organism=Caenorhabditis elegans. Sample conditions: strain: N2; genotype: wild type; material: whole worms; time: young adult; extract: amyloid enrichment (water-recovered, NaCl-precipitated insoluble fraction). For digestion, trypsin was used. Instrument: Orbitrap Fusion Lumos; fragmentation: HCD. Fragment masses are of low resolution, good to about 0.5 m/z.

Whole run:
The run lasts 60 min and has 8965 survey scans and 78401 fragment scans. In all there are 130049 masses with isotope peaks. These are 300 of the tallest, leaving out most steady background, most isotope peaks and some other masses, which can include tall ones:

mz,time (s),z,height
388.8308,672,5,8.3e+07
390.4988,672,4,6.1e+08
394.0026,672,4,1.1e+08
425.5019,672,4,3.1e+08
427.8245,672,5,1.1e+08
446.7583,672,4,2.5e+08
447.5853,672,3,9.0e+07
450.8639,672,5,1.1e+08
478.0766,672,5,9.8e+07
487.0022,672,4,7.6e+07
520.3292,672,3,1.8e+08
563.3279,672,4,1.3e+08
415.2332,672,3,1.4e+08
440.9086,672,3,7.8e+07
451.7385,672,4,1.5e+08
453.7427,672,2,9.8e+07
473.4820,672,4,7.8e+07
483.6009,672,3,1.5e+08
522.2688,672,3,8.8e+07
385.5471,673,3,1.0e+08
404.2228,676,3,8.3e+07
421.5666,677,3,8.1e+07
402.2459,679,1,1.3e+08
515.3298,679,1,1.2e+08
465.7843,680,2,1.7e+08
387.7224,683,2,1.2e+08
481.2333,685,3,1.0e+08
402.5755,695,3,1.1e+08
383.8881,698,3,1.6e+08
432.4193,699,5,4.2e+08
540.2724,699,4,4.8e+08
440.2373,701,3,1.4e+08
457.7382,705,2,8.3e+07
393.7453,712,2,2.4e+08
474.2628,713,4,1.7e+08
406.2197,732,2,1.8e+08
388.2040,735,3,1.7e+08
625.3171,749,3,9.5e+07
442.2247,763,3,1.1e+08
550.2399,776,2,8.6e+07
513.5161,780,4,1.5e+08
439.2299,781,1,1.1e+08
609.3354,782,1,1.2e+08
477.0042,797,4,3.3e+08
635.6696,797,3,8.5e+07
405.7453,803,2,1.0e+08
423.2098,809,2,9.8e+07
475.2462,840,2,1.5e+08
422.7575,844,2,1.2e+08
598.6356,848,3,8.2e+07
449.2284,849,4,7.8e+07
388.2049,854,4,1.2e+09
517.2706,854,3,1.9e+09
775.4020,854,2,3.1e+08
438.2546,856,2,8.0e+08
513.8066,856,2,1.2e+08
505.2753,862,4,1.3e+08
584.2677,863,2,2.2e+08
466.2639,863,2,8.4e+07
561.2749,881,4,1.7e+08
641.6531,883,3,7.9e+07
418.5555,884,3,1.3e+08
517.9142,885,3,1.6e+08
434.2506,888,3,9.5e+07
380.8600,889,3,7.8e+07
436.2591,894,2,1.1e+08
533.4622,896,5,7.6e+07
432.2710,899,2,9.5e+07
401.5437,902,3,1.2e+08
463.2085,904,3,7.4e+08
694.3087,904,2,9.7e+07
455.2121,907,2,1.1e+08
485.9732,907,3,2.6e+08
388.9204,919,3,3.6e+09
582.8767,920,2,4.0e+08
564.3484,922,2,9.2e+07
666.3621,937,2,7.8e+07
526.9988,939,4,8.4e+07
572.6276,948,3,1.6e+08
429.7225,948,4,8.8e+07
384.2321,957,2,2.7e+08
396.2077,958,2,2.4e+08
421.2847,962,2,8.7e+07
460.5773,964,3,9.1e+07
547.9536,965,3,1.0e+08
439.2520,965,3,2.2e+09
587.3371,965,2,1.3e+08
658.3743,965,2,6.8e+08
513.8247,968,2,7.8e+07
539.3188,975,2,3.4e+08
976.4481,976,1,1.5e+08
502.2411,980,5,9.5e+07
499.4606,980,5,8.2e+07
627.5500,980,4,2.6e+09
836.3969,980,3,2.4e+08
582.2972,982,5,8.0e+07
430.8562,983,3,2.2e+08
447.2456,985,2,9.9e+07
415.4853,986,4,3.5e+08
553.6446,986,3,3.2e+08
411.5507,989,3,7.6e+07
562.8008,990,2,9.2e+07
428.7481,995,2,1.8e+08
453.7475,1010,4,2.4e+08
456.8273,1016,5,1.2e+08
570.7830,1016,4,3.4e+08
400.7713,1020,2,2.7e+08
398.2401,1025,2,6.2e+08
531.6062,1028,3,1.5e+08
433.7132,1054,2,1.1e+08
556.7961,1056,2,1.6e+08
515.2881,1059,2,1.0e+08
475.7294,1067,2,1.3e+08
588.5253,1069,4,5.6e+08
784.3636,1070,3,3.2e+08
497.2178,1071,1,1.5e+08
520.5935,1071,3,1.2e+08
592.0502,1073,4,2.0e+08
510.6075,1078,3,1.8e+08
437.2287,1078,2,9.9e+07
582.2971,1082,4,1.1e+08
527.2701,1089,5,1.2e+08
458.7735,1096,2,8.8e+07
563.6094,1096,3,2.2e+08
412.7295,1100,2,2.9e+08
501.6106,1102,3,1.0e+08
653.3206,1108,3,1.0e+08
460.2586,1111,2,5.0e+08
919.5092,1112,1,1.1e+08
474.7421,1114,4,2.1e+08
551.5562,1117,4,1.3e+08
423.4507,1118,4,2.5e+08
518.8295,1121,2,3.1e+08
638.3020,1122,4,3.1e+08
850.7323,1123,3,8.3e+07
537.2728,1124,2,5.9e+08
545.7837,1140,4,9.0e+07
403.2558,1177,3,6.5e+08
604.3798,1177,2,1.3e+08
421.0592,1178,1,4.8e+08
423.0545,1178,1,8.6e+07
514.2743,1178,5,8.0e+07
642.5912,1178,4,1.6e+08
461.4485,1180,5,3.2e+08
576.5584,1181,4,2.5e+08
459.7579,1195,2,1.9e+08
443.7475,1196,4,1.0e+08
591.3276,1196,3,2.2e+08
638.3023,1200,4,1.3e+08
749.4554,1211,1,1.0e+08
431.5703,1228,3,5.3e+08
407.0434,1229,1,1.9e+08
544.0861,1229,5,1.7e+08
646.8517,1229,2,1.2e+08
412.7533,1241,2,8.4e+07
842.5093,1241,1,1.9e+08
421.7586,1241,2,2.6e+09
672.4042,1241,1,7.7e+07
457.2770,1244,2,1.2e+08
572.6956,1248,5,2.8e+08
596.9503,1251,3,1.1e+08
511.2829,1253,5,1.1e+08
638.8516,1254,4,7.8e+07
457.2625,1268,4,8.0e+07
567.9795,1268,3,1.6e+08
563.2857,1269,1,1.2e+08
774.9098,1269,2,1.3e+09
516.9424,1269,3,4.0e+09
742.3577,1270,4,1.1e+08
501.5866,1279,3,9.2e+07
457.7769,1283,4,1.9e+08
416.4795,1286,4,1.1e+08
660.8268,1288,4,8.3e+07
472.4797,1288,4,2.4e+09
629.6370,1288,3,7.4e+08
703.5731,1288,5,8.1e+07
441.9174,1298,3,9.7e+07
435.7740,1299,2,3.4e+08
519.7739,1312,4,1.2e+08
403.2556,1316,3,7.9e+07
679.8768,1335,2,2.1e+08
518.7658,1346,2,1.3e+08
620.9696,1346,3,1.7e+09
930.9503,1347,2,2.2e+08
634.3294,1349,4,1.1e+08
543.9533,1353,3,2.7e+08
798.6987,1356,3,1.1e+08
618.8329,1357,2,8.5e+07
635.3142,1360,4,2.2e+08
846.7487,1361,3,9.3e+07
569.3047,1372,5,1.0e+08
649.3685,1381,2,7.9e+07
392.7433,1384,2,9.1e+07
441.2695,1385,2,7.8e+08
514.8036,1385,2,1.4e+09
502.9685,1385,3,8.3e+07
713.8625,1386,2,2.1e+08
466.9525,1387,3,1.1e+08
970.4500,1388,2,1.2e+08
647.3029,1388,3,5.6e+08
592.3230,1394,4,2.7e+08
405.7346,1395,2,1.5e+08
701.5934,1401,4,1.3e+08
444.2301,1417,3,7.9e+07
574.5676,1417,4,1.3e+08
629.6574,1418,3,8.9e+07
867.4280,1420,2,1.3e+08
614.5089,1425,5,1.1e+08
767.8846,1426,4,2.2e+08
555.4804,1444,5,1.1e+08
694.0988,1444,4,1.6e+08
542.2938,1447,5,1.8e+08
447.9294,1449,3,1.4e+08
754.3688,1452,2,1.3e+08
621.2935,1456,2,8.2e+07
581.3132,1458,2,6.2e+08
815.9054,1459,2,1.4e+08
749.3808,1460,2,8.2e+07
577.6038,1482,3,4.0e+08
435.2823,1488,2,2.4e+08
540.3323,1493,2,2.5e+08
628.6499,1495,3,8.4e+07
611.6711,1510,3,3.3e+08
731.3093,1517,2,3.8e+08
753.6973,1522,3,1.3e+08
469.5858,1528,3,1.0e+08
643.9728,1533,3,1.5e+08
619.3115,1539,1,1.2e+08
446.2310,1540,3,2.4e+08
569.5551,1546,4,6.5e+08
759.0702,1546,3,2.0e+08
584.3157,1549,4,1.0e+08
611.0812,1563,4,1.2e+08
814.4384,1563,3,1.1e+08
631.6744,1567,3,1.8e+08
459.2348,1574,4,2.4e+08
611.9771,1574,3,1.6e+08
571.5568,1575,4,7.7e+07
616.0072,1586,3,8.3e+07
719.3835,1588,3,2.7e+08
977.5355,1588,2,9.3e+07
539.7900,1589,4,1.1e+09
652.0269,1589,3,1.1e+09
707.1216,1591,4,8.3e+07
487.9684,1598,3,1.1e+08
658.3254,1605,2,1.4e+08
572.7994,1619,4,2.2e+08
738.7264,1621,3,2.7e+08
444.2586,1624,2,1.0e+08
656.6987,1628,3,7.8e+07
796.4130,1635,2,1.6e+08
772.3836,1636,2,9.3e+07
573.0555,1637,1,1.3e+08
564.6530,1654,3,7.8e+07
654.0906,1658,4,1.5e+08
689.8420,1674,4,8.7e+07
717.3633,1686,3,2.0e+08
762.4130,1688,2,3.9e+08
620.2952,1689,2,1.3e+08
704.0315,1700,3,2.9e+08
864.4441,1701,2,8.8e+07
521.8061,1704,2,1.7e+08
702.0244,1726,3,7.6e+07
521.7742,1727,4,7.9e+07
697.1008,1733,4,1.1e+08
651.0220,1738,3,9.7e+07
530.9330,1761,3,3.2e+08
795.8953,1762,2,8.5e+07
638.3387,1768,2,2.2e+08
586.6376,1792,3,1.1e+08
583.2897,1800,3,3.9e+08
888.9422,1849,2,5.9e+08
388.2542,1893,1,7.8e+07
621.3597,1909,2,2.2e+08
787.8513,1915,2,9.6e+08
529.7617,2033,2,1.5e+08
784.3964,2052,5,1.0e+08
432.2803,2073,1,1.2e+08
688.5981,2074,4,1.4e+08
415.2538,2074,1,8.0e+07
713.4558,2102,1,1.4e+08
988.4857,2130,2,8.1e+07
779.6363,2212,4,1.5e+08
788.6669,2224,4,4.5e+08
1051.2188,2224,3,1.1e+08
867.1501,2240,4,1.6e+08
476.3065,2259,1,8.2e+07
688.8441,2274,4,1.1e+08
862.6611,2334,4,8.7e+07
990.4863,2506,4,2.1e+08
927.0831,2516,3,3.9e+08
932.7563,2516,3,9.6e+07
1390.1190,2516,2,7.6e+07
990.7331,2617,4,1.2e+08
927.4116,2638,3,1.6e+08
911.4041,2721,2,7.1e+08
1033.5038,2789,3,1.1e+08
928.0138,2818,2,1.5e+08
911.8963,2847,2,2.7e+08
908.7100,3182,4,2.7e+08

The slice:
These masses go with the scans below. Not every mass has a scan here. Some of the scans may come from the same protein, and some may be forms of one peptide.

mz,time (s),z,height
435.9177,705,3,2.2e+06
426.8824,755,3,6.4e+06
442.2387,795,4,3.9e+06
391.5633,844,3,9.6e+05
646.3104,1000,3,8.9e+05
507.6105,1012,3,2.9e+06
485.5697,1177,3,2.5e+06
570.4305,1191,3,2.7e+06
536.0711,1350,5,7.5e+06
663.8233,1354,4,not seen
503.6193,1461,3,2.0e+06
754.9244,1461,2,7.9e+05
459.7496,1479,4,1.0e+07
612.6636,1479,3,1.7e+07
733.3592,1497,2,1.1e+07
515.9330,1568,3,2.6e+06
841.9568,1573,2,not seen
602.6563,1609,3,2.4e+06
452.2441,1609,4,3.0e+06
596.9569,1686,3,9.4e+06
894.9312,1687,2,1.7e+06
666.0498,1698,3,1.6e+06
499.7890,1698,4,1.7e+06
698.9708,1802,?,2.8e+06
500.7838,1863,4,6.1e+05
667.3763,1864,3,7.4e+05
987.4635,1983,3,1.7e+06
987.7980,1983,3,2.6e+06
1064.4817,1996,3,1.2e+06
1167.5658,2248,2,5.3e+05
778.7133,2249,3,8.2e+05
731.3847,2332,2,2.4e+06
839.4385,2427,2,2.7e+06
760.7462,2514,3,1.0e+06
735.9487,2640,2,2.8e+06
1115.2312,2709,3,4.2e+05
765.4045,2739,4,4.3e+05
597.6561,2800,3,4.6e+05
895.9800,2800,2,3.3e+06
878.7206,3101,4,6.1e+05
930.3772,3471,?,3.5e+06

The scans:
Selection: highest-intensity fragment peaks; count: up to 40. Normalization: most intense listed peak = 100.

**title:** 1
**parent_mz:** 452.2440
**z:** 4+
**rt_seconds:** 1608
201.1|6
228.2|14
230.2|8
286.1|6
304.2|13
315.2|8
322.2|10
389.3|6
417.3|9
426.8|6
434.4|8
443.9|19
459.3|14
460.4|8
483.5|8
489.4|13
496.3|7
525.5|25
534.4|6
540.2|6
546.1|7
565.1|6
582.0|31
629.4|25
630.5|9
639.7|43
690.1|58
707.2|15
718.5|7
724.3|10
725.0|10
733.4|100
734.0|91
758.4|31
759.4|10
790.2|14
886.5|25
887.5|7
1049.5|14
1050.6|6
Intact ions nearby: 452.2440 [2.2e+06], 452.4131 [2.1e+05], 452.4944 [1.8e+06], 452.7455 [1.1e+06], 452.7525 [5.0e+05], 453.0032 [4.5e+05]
Rank 1: IGGLSTDLYKEGLHFR
Certainty: confident
Matched peaks:
b3 228.2
y3++ 230.2
y2-H2O 304.2
y5++ 315.2
y2 322.2
y10+++ 426.8
y7++ 443.9
y3 459.3
y12+++ 489.4
y8++ 525.5
y14+++ 546.1
y15+++ 565.1
y9++ 582.0
y5 629.4
y5 isotope 630.5
y10++ 639.7
y11++ 690.1
y12-H2O++ 724.3
y12++ 733.4
y6 758.4
y6 isotope 759.4
y13++ 790.2
y7 886.5
y7 isotope 887.5
y8 1049.5
y8 isotope 1050.6

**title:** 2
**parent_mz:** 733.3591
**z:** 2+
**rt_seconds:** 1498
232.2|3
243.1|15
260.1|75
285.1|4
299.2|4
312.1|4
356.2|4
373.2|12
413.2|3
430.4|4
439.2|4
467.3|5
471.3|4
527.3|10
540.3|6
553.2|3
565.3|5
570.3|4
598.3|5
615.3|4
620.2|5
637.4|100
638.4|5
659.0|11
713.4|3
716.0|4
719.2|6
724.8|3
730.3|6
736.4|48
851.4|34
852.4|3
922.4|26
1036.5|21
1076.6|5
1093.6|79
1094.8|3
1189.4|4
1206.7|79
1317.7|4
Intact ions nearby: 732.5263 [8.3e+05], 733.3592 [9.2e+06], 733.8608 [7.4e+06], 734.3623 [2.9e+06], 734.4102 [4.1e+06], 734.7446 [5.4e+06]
Rank 1: MQLGNADVPTTRY
Certainty: confident
Matched peaks:
a2 232.2
b2-NH3 243.1
b2 260.1
b3-NH3 356.2
b3 373.2
b4-NH3 413.2
b4 430.4
y3 439.2
b5-NH3 527.3
y4 540.3
b6-NH3 598.3
b6 615.3
y5 637.4
y5 isotope 638.4
y12-H2O++ 659.0
b7-NH3 713.4
b7 730.3
y6 736.4
y7 851.4
y7 isotope 852.4
y8 922.4
y9 1036.5
y10-NH3 1076.6
y10 1093.6
y10 isotope 1094.8
y11 1206.7
y12-NH3 1317.7

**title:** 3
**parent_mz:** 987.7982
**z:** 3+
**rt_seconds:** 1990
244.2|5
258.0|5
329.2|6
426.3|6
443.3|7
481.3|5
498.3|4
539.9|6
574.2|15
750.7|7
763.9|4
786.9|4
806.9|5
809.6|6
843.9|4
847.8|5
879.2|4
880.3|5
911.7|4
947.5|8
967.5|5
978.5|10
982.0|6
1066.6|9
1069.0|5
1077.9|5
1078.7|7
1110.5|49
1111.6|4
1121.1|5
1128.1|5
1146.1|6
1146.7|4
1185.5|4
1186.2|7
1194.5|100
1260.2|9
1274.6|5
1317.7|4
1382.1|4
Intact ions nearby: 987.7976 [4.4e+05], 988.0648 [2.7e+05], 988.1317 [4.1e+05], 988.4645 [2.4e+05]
Rank 1: AQENMPAPEVFEGINQQVVEDAC(cam)KEK with an M+1 precursor
Certainty: probable
Matched peaks:
b3 329.2
b4-NH3 426.3
b4 443.3
b5 574.2
y14++ 809.6
y16++ 947.5
y8 978.5
y19++ 1110.5
y21++ 1194.5

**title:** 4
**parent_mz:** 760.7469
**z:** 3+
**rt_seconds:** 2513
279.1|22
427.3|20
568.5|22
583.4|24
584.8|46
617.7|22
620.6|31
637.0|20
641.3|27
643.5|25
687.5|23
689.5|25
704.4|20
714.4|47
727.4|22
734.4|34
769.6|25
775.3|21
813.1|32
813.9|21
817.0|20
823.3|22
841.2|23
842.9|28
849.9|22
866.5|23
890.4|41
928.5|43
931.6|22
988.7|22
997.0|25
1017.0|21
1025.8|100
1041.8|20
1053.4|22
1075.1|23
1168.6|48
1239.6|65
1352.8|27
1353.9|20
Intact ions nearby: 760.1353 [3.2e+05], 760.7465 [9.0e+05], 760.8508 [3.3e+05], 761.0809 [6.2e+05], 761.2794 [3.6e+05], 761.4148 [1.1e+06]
Rank 1: AYVRLTADYDALDVANKIGVI
Certainty: confident
Matched peaks:
b10++ 584.8
b11++ 620.6
y6 643.5
b6 704.4
y7 714.4
b13++ 734.4
b8 890.4
y9 928.5
b17-H2O++ 931.6
b18++ 997.0
b19++ 1025.8
b9 1053.4
b20++ 1075.1
b10 1168.6
b11 1239.6
b12 1352.8
b12 isotope 1353.9

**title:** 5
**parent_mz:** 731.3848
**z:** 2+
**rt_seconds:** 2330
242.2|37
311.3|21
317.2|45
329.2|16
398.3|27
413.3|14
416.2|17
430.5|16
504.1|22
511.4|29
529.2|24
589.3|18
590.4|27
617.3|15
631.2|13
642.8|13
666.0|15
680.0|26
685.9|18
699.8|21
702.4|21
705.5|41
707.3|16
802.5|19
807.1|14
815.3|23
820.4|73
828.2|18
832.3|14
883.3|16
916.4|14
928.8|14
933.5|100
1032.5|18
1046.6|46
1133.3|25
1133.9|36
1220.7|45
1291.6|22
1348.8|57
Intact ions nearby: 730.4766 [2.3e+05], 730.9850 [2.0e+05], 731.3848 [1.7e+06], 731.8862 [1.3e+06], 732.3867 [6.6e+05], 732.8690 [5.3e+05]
Rank 1: IGASSLLDDC(cam)LKGL
Certainty: confident
Matched peaks:
b3 242.2
b4-H2O 311.3
y3 317.2
b4 329.2
b5-H2O 398.3
y4-NH3 413.3
b5 416.2
y4 430.5
b6-H2O 511.4
b6 529.2
y5 590.4
b13++ or y13-H2O++ 666.0
y6 705.5
y7 820.4
y8-NH3 916.4
y8 933.5
b10 1032.5
y9 1046.6
y10 1133.9
y11 1220.7
y12 1291.6
y13 1348.8

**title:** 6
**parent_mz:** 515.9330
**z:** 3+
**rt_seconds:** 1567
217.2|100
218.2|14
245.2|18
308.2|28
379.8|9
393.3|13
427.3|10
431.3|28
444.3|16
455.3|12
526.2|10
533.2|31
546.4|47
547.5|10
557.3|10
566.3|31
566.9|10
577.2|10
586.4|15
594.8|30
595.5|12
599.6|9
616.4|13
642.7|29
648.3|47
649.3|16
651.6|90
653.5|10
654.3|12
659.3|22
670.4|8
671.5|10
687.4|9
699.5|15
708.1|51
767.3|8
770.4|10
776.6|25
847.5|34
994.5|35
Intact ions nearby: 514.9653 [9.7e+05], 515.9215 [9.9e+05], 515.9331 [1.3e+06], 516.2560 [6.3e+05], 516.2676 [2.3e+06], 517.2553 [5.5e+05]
Rank 1: MLLGHFAQN(deam)GTSRI
Certainty: confident
Matched peaks:
a2 217.2
b2 245.2
y7-H2O++ 379.8
y5 533.2
y10++ 566.3
y11++ 594.8
y6 648.3
y6 isotope 649.3
y12++ 651.6
y13++ or b13++ 708.1
b7 770.4
y7 776.6
y8 847.5
y9 994.5

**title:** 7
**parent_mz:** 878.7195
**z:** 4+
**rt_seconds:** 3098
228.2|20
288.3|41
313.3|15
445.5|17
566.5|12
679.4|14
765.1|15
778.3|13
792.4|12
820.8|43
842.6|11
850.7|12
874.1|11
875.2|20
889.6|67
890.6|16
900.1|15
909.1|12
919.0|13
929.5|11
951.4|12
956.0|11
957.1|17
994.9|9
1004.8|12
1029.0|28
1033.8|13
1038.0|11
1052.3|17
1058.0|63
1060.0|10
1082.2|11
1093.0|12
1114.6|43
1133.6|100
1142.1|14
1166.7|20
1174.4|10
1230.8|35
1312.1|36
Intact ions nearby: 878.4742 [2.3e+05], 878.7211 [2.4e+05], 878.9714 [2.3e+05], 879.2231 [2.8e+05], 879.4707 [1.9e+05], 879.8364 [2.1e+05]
Rank 1: IGGLSTDLYKEGLHFRIPWFQYPIIYDIR with an M+1 precursor
Certainty: probable
Matched peaks:
b3 228.2
y2 288.3
a4 313.3
y7++ 445.5
y4 566.5
y5 679.4
y6 792.4
b21+++ 820.8
p-H2O++++ 874.1
b22+++ 875.2
y7 889.6
y7 isotope 890.6
y21+++ 919.0
b17++ 951.4
y23+++ 994.9
y24+++ 1029.0
y25+++ 1058.0
b19++ 1093.0
y27+++ 1114.6
y28+++ 1133.6
b22++ 1312.1

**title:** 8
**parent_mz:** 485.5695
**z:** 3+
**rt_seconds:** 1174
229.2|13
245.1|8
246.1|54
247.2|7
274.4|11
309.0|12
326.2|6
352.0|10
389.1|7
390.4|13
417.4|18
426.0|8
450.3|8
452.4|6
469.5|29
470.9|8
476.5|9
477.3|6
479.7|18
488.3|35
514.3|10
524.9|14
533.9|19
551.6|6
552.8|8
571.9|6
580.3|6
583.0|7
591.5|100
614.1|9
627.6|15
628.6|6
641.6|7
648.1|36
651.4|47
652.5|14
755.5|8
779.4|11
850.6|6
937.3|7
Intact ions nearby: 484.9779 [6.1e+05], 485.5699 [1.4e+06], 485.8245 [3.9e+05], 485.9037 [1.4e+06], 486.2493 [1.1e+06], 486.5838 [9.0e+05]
Rank 1: C(cam)LDESAKYALER
Certainty: confident
Matched peaks:
a2 246.1
b2 274.4
y5++ 326.2
b3 389.1
y6++ 390.4
y3 417.4
y7++ 426.0
y8++ 469.5
p-H2O+++ 479.7
y4 488.3
y9-H2O++ 524.9
y9++ 533.9
y10++ 591.5
y11++ 648.1
y5 651.4
y5 isotope 652.5
y6 779.4
y7 850.6

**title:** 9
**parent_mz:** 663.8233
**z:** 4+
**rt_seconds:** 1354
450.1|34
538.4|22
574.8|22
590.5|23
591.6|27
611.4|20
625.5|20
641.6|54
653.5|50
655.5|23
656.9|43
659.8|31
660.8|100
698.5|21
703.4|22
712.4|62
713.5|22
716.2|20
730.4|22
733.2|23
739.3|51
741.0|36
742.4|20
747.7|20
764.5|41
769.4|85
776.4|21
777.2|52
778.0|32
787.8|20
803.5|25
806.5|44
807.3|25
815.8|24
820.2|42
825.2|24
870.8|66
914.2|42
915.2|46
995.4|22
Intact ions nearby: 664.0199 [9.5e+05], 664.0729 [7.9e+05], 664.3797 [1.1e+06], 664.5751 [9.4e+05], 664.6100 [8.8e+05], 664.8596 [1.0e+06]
Rank 1: KGDQPGELSEFQNKVYEGSHQFK
Certainty: probable
Matched peaks:
y6 703.4
b7 712.4
b7 isotope 713.5
b13++ 716.2
y12++ 733.2
y19+++ 742.4
y13++ 806.5
b8 825.2
y14++ 870.8
y8 995.4

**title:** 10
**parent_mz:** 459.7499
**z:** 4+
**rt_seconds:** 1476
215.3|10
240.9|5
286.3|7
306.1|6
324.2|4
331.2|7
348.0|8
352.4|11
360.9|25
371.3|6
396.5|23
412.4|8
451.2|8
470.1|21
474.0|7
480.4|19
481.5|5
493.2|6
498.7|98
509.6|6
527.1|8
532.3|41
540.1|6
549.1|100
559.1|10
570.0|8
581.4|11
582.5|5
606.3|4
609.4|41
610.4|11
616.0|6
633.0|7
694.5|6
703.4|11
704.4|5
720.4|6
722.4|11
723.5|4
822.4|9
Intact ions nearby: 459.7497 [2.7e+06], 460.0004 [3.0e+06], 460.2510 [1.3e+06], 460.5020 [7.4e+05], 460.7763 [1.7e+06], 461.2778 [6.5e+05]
Rank 1: ELVREITGFAPYERR
Certainty: confident
Matched peaks:
a2 215.3
b3-H2O 324.2
y2 331.2
y5++ 360.9
y6++ 396.5
y7++ 470.1
b4-H2O 480.4
b4-H2O isotope 481.5
y8++ 498.7
y13+++ 532.3
y9++ 549.1
b10++ 559.1
y14+++ 570.0
y4-NH3 606.3
b5-H2O 609.4
b5-H2O isotope 610.4
y5-NH3 703.4
y5-NH3 isotope 704.4
y5 720.4
b6-H2O 722.4
b14-H2O++ 822.4

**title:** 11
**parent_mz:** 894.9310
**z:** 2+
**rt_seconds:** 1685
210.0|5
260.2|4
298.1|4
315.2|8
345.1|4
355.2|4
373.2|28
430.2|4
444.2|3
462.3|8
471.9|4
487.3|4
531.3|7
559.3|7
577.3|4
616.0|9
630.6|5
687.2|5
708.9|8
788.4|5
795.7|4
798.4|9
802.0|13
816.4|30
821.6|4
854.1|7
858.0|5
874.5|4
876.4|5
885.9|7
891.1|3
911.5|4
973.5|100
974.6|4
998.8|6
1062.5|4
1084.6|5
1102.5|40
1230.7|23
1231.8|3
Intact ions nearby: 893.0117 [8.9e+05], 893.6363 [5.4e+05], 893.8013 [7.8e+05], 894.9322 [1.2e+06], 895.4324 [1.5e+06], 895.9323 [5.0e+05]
Rank 1: ADWWKEPGLEDSVTR
Certainty: confident
Matched peaks:
a3 345.1
b3-H2O 355.2
b3 373.2
y4-H2O 444.2
y4 462.3
y9++ 487.3
a4 531.3
y5 577.3
y11++ 616.0
b5 687.2
y12++ 708.9
a6 788.4
b6-H2O 798.4
y13++ 802.0
b6 816.4
y8 876.4
p-H2O++ 885.9
y9 973.5
y9 isotope 974.6
y10-H2O 1084.6
y10 1102.5
y11 1230.7
y11 isotope 1231.8

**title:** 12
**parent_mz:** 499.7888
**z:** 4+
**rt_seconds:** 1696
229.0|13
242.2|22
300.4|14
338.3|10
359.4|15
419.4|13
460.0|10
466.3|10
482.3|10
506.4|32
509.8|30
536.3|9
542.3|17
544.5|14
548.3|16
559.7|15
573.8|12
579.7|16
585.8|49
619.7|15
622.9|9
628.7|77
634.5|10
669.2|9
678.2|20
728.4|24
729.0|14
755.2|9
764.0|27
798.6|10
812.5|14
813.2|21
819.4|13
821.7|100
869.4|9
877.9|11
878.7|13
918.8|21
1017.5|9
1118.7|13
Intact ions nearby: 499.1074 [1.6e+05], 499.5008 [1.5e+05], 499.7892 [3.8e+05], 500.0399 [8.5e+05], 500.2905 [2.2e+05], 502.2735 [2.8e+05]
Rank 1: LGALDATVHTVVANKFAIR
Certainty: confident
Matched peaks:
b3 242.2
y3 359.4
y11+++ 419.4
y8++ 460.0
y4 506.4
y15+++ 548.3
y10++ 559.7
y16+++ 585.8
y11++ or y18+++ 628.7
y5 634.5
y12++ 678.2
y13++ 728.4
y14-H2O++ 755.2
y14++ 764.0
y7 or b16++ 819.4
y15++ 821.7
y16++ 877.9
y8 918.8
y9 1017.5
y10 1118.7

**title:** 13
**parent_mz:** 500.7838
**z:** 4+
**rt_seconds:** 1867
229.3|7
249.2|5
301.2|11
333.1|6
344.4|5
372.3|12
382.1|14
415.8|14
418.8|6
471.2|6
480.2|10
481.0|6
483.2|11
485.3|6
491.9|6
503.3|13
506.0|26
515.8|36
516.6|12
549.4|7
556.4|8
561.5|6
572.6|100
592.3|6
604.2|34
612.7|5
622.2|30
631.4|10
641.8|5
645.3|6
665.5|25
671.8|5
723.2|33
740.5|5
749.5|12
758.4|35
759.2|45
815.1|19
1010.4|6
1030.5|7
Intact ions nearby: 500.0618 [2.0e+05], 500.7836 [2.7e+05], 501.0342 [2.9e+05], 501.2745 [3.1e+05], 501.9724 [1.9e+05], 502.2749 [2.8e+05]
Rank 1: TAQAIADSVLAEAKKAVSAR
Certainty: confident
Matched peaks:
b3 301.2
y3 333.1
b4 372.3
y11+++ 382.1
y8++ 415.8
y9++ 480.2
b5 485.3
y5 503.3
y15+++ 506.0
y10++ 515.8
b6 556.4
y11++ 572.6
y12++ 622.2
y6 631.4
y13++ 665.5
y14++ 723.2
b15++ or y15-H2O++ 749.5
b8 or y15++ 758.4
y16++ 815.1
y10 1030.5

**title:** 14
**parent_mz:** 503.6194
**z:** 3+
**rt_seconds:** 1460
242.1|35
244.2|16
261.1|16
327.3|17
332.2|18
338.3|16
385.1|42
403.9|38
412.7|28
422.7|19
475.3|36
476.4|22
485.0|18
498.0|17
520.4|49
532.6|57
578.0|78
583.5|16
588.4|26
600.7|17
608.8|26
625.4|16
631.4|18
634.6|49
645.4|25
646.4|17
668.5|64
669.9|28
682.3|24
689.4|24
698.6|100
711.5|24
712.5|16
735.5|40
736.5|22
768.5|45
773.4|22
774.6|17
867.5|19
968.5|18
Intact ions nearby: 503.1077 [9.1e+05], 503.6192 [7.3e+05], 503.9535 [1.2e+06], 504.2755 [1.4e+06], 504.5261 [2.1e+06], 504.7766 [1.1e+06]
Against scan 12, the neutral mass is about 487.29 Da lighter. Recurring here: scan 12's b3. Shifted by that mass, divided by the ion's charge: scan 12's y10 to 631.4 (y6 here), y13++ to 485.0 (y9++ here), y14++ to 520.4 (y10++ here), y15++ to 578.0 (y11++ here), y16++ to 634.6 (y12++ here).
Rank 1: LGALDATVHTVVANK
Certainty: confident
Matched peaks:
b3 242.1
y2-NH3 244.2
y2 261.1
y3 332.2
y7++ 385.1
y9++ 485.0
p-H2O+++ 498.0
y10++ 520.4
y11++ 578.0
y6 631.4
y12++ 634.6
y13++ 669.9
b14++ 682.3
y14-H2O++ 689.4
y14++ 698.6
y7 768.5
y8 867.5
y9 968.5

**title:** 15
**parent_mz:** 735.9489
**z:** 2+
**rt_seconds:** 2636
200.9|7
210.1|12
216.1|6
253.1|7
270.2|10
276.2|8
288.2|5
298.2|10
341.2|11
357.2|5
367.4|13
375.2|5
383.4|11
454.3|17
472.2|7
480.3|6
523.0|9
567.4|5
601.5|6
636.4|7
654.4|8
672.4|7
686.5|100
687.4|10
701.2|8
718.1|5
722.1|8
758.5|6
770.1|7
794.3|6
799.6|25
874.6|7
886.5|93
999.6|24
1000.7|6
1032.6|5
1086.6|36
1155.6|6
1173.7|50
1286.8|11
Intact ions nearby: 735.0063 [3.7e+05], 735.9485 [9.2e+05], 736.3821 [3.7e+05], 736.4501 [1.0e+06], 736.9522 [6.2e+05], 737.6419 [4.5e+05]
Rank 1: LALSSLSLPLTVTR
Certainty: confident
Matched peaks:
a3 270.2
y2 276.2
b3 298.2
y3 375.2
b5-H2O 454.3
b5 472.2
b6-H2O 567.4
b7-H2O 654.4
b7 672.4
y6 686.5
y6 isotope 687.4
y7 799.6
y8 886.5
y9 999.6
y9 isotope 1000.7
y10 1086.6
y11-H2O 1155.6
y11 1173.7
y12 1286.8

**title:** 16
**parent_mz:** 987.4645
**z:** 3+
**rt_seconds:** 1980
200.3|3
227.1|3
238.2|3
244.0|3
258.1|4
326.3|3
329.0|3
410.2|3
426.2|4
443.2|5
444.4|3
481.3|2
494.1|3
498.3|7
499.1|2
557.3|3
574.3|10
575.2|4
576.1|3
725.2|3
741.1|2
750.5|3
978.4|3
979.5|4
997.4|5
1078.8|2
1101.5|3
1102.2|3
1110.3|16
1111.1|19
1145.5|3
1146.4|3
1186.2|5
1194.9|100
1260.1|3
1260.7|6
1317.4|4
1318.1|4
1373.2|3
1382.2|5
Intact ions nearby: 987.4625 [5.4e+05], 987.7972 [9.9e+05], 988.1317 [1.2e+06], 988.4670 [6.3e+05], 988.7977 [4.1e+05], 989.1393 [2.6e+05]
Rank 1: AQENMPAPEVFEGINQQVVEDAC(cam)KEK
Certainty: probable
Matched peaks:
b2 200.3
b3 329.0
b4-NH3 426.2
b4 443.2
b5-NH3 557.3
b5 574.3
b5 isotope 575.2
y6 750.5
y8 978.4
y19++ 1110.3
y20++ 1145.5

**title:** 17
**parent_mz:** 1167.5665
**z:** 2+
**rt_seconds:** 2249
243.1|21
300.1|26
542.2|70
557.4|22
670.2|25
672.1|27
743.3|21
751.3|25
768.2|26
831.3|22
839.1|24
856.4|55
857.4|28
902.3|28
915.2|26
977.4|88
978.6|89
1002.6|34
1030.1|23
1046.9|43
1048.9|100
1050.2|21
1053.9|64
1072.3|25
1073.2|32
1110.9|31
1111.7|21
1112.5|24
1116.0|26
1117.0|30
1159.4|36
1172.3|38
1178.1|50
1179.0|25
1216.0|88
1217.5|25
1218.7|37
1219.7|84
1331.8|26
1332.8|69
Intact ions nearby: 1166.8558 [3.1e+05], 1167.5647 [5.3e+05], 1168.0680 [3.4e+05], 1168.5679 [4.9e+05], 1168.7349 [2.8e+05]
Rank 1: (ac)-AEGNQQDAFLGLAPEEEKFAK
Certainty: confident
Matched peaks:
b2 243.1
b3 300.1
b5 542.2
b6 670.2
y6 751.3
b7-NH3 768.2
b8 856.4
b8 isotope 857.4
y8 977.4
y19++ 1046.9
y20++ 1110.9
y11 1218.7
y12 1331.8

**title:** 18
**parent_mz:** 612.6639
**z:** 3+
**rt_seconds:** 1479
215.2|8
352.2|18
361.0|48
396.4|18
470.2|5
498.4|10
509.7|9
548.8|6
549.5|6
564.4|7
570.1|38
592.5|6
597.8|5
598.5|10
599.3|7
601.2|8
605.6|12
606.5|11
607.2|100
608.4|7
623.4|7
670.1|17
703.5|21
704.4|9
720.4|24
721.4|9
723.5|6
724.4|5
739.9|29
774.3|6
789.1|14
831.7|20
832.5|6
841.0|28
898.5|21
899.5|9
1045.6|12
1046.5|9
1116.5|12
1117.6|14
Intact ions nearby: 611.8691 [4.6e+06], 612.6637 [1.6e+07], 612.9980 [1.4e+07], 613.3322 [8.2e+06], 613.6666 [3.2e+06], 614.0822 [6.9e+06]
The same neutral mass as scan 10, in a different charge state and at about the same time. The peaks in common include that scan's y5, y5++, y6++, y9++ and y14+++.
Rank 1: ELVREITGFAPYERR
Certainty: confident
Matched peaks:
a2 215.2
y5++ 361.0
y6++ 396.4
y8++ or b4 498.4
y9++ 548.8
y14+++ 570.1
b11-H2O++ 598.5
y10++ 605.6
y4 623.4
y11++ 670.1
y5 720.4
y5 isotope 721.4
b6-NH3 723.5
y6-NH3 774.3
b14++ 831.7
b8 898.5
b8 isotope 899.5
b9 1045.6
b9 isotope 1046.5
b10 1116.5

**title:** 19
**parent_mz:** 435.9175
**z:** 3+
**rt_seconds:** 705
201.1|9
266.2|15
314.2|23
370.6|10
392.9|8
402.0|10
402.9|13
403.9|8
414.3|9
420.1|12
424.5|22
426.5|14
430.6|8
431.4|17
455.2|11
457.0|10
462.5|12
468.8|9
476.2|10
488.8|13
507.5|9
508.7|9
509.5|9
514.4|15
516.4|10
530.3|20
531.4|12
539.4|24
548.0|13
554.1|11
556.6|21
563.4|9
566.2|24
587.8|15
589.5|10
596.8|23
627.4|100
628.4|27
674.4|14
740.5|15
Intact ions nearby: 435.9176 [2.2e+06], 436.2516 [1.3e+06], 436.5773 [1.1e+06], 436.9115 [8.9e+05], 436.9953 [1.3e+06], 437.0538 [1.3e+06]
Rank 1: GHAATQLPVKQR
Certainty: probable
Matched peaks:
b3 266.2
y3-NH3 414.3
y3 431.4
y4 530.3
y10++ 556.6
b6 or b11++ 566.2
y5 627.4
y5 isotope 628.4
y6 740.5

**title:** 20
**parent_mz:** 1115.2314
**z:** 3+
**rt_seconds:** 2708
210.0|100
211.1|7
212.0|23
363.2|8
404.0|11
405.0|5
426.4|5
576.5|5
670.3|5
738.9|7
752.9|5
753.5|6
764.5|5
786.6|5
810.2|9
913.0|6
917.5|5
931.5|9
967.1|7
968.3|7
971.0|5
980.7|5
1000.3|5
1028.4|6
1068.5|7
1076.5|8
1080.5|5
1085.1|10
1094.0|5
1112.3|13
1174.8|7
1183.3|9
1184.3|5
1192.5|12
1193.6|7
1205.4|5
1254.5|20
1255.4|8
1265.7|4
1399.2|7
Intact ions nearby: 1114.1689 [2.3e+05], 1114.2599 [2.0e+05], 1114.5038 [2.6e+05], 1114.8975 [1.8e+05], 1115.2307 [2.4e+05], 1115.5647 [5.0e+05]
Rank 1: IVSESGNKTYLPTGGLMLNIADTDYLNVTDK with an M+1 precursor
Certainty: probable
Matched peaks:
y3 363.2
b7-NH3 670.3
b15++ 752.9
b18++ 931.5
y9 1068.5
b21++ 1080.5
y10 1183.3
y10 isotope 1184.3
b11 1192.5
b11 isotope 1193.6
y11 1254.5
y11 isotope 1255.4

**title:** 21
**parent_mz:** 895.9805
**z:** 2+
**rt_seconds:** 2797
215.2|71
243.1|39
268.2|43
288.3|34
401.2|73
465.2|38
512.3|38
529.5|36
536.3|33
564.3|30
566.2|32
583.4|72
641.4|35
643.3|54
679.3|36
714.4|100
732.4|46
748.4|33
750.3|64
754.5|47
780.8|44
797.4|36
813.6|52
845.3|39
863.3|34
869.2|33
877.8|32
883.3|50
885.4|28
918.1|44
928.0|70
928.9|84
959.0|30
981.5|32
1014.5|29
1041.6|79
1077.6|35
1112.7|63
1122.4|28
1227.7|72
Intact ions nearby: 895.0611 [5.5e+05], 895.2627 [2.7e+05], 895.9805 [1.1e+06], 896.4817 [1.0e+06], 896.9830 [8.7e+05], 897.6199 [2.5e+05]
Compared with scan 4, this peptide measures about 489.27 Da lighter. The peaks in common include that scan's y6 and y7. Shifted by that mass: scan 4's b6 to 215.2 (b2 here), b9 to 564.3 (b5 here), b10 to 679.3 (b6 here), b11 to 750.3 (b7 here), b12 to 863.3 (b8 here).
Rank 1: LTADYDALDVANKIGVI
Certainty: confident
Matched peaks:
b2 215.2
b3-H2O 268.2
y3 288.3
y4 or b4 401.2
y5 529.5
a5 536.3
b5 564.3
y6 643.3
b6 679.3
y7 714.4
b7 750.3
y8 813.6
b8 863.3
y10 1041.6
b10 1077.6
y11 1112.7
y12 1227.7

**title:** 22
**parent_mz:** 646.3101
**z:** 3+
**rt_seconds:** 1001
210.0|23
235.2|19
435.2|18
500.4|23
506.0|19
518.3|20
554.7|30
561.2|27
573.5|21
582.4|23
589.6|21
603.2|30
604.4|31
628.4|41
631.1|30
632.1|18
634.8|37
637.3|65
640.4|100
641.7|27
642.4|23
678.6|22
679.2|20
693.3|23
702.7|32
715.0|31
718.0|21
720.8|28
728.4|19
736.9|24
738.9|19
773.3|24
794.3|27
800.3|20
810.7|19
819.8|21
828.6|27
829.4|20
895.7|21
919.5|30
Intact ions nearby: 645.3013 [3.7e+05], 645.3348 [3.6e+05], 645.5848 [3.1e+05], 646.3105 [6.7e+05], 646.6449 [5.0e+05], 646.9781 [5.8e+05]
Rank 1: unknown

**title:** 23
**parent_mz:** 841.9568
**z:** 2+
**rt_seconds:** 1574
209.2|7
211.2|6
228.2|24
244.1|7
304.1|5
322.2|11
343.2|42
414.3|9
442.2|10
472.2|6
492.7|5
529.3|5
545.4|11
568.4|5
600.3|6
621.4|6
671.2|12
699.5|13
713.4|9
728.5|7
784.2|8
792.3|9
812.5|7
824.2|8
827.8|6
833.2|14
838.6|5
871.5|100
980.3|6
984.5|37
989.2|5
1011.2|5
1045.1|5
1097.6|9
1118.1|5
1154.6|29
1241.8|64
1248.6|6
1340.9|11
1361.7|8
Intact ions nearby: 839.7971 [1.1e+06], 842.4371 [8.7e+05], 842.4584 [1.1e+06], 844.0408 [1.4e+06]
Rank 1: VQDVSGLLPNDLKER
Certainty: confident
Matched peaks:
b2-NH3 211.2
b2 228.2
y2 304.1
b3 343.2
a4 or y3-H2O 414.3
b4 442.2
y8++ 492.7
b5 529.3
y4 545.4
b6-H2O 568.4
y11++ 621.4
y12++ 671.2
b7 699.5
y13++ 728.5
y14++ 792.3
b8 812.5
p-H2O++ 833.2
y7 871.5
y8 984.5
y9 1097.6
y10 1154.6
y11 1241.8
y12 1340.9
b13-H2O 1361.7

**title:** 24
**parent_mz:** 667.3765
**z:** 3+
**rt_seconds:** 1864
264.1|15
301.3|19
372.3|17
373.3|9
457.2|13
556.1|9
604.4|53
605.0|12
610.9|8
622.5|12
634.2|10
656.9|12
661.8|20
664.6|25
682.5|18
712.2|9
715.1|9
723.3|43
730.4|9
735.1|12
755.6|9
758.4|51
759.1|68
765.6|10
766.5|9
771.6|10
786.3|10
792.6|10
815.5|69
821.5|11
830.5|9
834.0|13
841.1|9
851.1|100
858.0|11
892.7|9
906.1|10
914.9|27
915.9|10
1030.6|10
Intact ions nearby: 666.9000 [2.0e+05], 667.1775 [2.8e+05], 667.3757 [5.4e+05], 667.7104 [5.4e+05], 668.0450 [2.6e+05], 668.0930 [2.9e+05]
The same neutral mass as scan 13, in a different charge state and at about the same time. Shared peaks include scan 13's b3, b4, y10 and y14++.
Rank 1: TAQAIADSVLAEAKKAVSAR
Certainty: probable
Matched peaks:
b3 301.3
b4 372.3
y14++ 723.3
a8 730.4
b8 or y15++ 758.4
y8 830.5
y18++ 914.9
y10 1030.6

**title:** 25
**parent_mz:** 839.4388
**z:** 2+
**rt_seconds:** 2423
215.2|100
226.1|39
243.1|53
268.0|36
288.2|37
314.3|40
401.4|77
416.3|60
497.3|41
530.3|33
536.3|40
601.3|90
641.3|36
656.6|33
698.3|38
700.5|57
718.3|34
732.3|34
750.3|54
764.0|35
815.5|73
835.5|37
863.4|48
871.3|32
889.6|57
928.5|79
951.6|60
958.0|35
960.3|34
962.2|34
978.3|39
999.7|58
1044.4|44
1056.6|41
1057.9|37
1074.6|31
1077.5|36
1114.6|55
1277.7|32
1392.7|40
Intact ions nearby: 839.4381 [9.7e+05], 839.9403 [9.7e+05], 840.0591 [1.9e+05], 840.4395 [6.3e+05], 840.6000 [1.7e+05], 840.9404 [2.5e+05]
Against scan 21, this peptide measures about 113.08 Da lighter. Recurring here: scan 21's b2, b7, b8 and b10. Moved by the same mass: scan 21's y5 to 416.3 (y4 here), y6 to 530.3 (y5 here), y7 to 601.3 (y6 here), y8 to 700.5 (y7 here), y10 to 928.5 (y9 here).
Rank 1: LTADYDALDVANKIGV
Certainty: confident
Matched peaks:
b2 215.2
y3 288.2
y4 416.3
y5 530.3
a5 536.3
y6 601.3
y7 700.5
b7-H2O or y14++ 732.3
b7 750.3
y8 815.5
b8 863.4
y9 928.5
b9 978.3
y10 999.7
b10 1077.5
y11 1114.6
y12 1277.7
y13 1392.7

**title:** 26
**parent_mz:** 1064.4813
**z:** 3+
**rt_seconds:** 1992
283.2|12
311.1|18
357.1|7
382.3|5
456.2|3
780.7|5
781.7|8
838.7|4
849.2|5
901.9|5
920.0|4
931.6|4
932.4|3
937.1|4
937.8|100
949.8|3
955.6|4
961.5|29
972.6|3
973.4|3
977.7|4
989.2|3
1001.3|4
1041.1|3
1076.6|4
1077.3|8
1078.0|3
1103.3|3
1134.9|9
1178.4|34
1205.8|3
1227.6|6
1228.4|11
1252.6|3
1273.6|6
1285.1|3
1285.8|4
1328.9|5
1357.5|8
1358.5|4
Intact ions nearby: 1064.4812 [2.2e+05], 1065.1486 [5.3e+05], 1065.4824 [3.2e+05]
Rank 1: YFAPGSDVSDAQDYDGGRQSSDIVAWASAR
Certainty: probable
Matched peaks:
a2 283.2
b2 311.1
b3 382.3
y16++ 838.7
y17++ 920.0
y27+++ 937.8
y28+++ 961.5
y18++ 977.7
y20++ 1077.3
y21++ 1134.9
y22++ 1178.4
y23++ 1227.6
y12-NH3 1273.6
y24++ 1285.1
y25++ 1328.9
y26++ 1357.5

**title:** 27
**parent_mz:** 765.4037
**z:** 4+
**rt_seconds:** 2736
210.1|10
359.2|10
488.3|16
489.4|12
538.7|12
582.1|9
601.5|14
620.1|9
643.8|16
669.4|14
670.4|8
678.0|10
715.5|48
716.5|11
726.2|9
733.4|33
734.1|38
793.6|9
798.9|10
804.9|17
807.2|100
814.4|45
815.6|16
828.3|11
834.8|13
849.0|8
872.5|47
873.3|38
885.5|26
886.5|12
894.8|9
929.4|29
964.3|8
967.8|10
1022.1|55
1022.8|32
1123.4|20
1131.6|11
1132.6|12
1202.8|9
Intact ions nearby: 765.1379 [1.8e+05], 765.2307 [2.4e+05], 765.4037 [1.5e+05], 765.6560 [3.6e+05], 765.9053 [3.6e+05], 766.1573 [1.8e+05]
Rank 1: KAFGTVIANHQAVQFMLADMAVNLELAR
Certainty: confident
Matched peaks:
y3 359.2
y4 488.3
b15+++ 538.7
b16+++ 582.1
y5 601.5
b13++ 669.4
y6 715.5
y6 isotope 716.5
b14++ 733.4
b15++ 807.2
y7 814.4
b16++ 872.5
y8 885.5
y8 isotope 886.5
b17++ 929.4
b19++ 1022.1
b21++ 1123.4
y10 1131.6
y11 1202.8

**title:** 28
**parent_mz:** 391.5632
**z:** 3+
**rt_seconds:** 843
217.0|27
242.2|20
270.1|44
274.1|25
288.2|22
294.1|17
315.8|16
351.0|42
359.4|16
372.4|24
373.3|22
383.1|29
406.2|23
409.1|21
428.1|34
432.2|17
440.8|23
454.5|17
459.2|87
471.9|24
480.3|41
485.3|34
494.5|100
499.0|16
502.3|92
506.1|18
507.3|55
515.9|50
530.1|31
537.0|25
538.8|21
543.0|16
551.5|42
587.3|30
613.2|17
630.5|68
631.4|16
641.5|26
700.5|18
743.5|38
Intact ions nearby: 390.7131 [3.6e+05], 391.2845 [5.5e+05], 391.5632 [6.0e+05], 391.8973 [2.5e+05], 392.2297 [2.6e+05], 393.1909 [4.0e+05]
Rank 1: AAASELKGK(carb)VR
Certainty: possible
Also possible: AAASELK(carb)GKVR (unlikely)
Matched peaks under the best match:
y2 274.1
y5++ 315.8
y6++ 372.4
y8++ 480.3
y4 502.3
y9++ 515.9
y10++ 551.5
y5 630.5
y5 isotope 631.4
y6 743.5

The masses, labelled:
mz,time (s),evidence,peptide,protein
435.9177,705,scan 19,GHAATQLPVKQR,rpl-36
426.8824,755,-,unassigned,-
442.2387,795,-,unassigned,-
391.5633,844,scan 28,AAASELKGK(carb)VR (site uncertain),pdi-6
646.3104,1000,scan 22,unassigned,-
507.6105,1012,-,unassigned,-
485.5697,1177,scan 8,C(cam)LDESAKYALER,acdh-10
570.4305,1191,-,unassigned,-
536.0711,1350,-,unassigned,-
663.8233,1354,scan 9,KGDQPGELSEFQNKVYEGSHQFK,nduf-11
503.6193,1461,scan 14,LGALDATVHTVVANK,pdi-6
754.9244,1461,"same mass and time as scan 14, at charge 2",LGALDATVHTVVANK,pdi-6
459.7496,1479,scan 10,ELVREITGFAPYERR,rpl-36
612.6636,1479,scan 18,ELVREITGFAPYERR,rpl-36
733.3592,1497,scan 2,MQLGNADVPTTRY,nduf-11
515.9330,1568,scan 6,MLLGHFAQN(deam)GTSRI,acdh-10
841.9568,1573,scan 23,VQDVSGLLPNDLKER,mup-2
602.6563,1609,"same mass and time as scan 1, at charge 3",IGGLSTDLYKEGLHFR,phb-2
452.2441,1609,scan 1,IGGLSTDLYKEGLHFR,phb-2
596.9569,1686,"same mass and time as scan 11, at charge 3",ADWWKEPGLEDSVTR,nduf-11
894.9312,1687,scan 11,ADWWKEPGLEDSVTR,nduf-11
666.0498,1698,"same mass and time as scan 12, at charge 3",LGALDATVHTVVANKFAIR,pdi-6
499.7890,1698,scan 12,LGALDATVHTVVANKFAIR,pdi-6
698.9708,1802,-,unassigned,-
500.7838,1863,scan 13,TAQAIADSVLAEAKKAVSAR,pdi-6
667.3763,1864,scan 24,TAQAIADSVLAEAKKAVSAR,pdi-6
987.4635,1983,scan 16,AQENMPAPEVFEGINQQVVEDAC(cam)KEK,pdi-6
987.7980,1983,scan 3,AQENMPAPEVFEGINQQVVEDAC(cam)KEK with an M+1 precursor,pdi-6
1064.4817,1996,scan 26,YFAPGSDVSDAQDYDGGRQSSDIVAWASAR,pdi-6
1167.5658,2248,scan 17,(ac)-AEGNQQDAFLGLAPEEEKFAK,mtch-1
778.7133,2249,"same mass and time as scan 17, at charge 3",(ac)-AEGNQQDAFLGLAPEEEKFAK,mtch-1
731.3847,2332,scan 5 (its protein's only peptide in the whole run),IGASSLLDDC(cam)LKGL,F09E5.3 (rests on one peptide)
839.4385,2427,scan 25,LTADYDALDVANKIGV,rpl-23A.1
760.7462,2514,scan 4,AYVRLTADYDALDVANKIGVI,rpl-23A.1
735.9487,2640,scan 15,LALSSLSLPLTVTR,mtch-1
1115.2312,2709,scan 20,IVSESGNKTYLPTGGLMLNIADTDYLNVTDK with an M+1 precursor,phb-2
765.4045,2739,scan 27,KAFGTVIANHQAVQFMLADMAVNLELAR,acdh-10
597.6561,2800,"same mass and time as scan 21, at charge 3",LTADYDALDVANKIGVI,rpl-23A.1
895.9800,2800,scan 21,LTADYDALDVANKIGVI,rpl-23A.1
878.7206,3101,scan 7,IGGLSTDLYKEGLHFRIPWFQYPIIYDIR with an M+1 precursor,phb-2
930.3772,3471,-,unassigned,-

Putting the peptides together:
- Scans 1, 7 and 20: 3 peptides of Mitochondrial prohibitin complex protein 2 (phb-2, P50093). These scans cover residues 55-83 and 262-292 of its 294 residues.
- Scans 2, 9 and 11: 3 peptides of Complex I-B14.7 (nduf-11, Q17512). These scans cover residues 32-46, 92-114 and 315-327 of its 327 residues.
- Scans 3, 12, 13, 14, 16, 24, 26 and 28: 6 peptides of Protein disulfide-isomerase A6 homolog (pdi-6, Q11067). These scans cover residues 118-137, 206-235 and 242-297 of its 440 residues.
- Scans 4, 21 and 25: 3 peptides of Large ribosomal subunit protein uL23A (rpl-23A.1, P48162). These scans cover residues 127-147 of its 147 residues.
- Scans 6, 8 and 27: 3 peptides of Probable medium-chain specific acyl-CoA dehydrogenase 10, mitochondrial (acdh-10, Q22347). These scans cover residues 285-324 and 404-417 of its 417 residues.
- Scans 10, 18 and 19: 2 peptides of Large ribosomal subunit protein eL36 (rpl-36, P49181). These scans cover residues 16-27 and 44-58 of its 104 residues.
- Scans 15 and 17: 2 peptides of Mitochondrial carrier (mtch-1, H2KYJ5). These scans cover residues 2-22 and 28-41 of its 342 residues.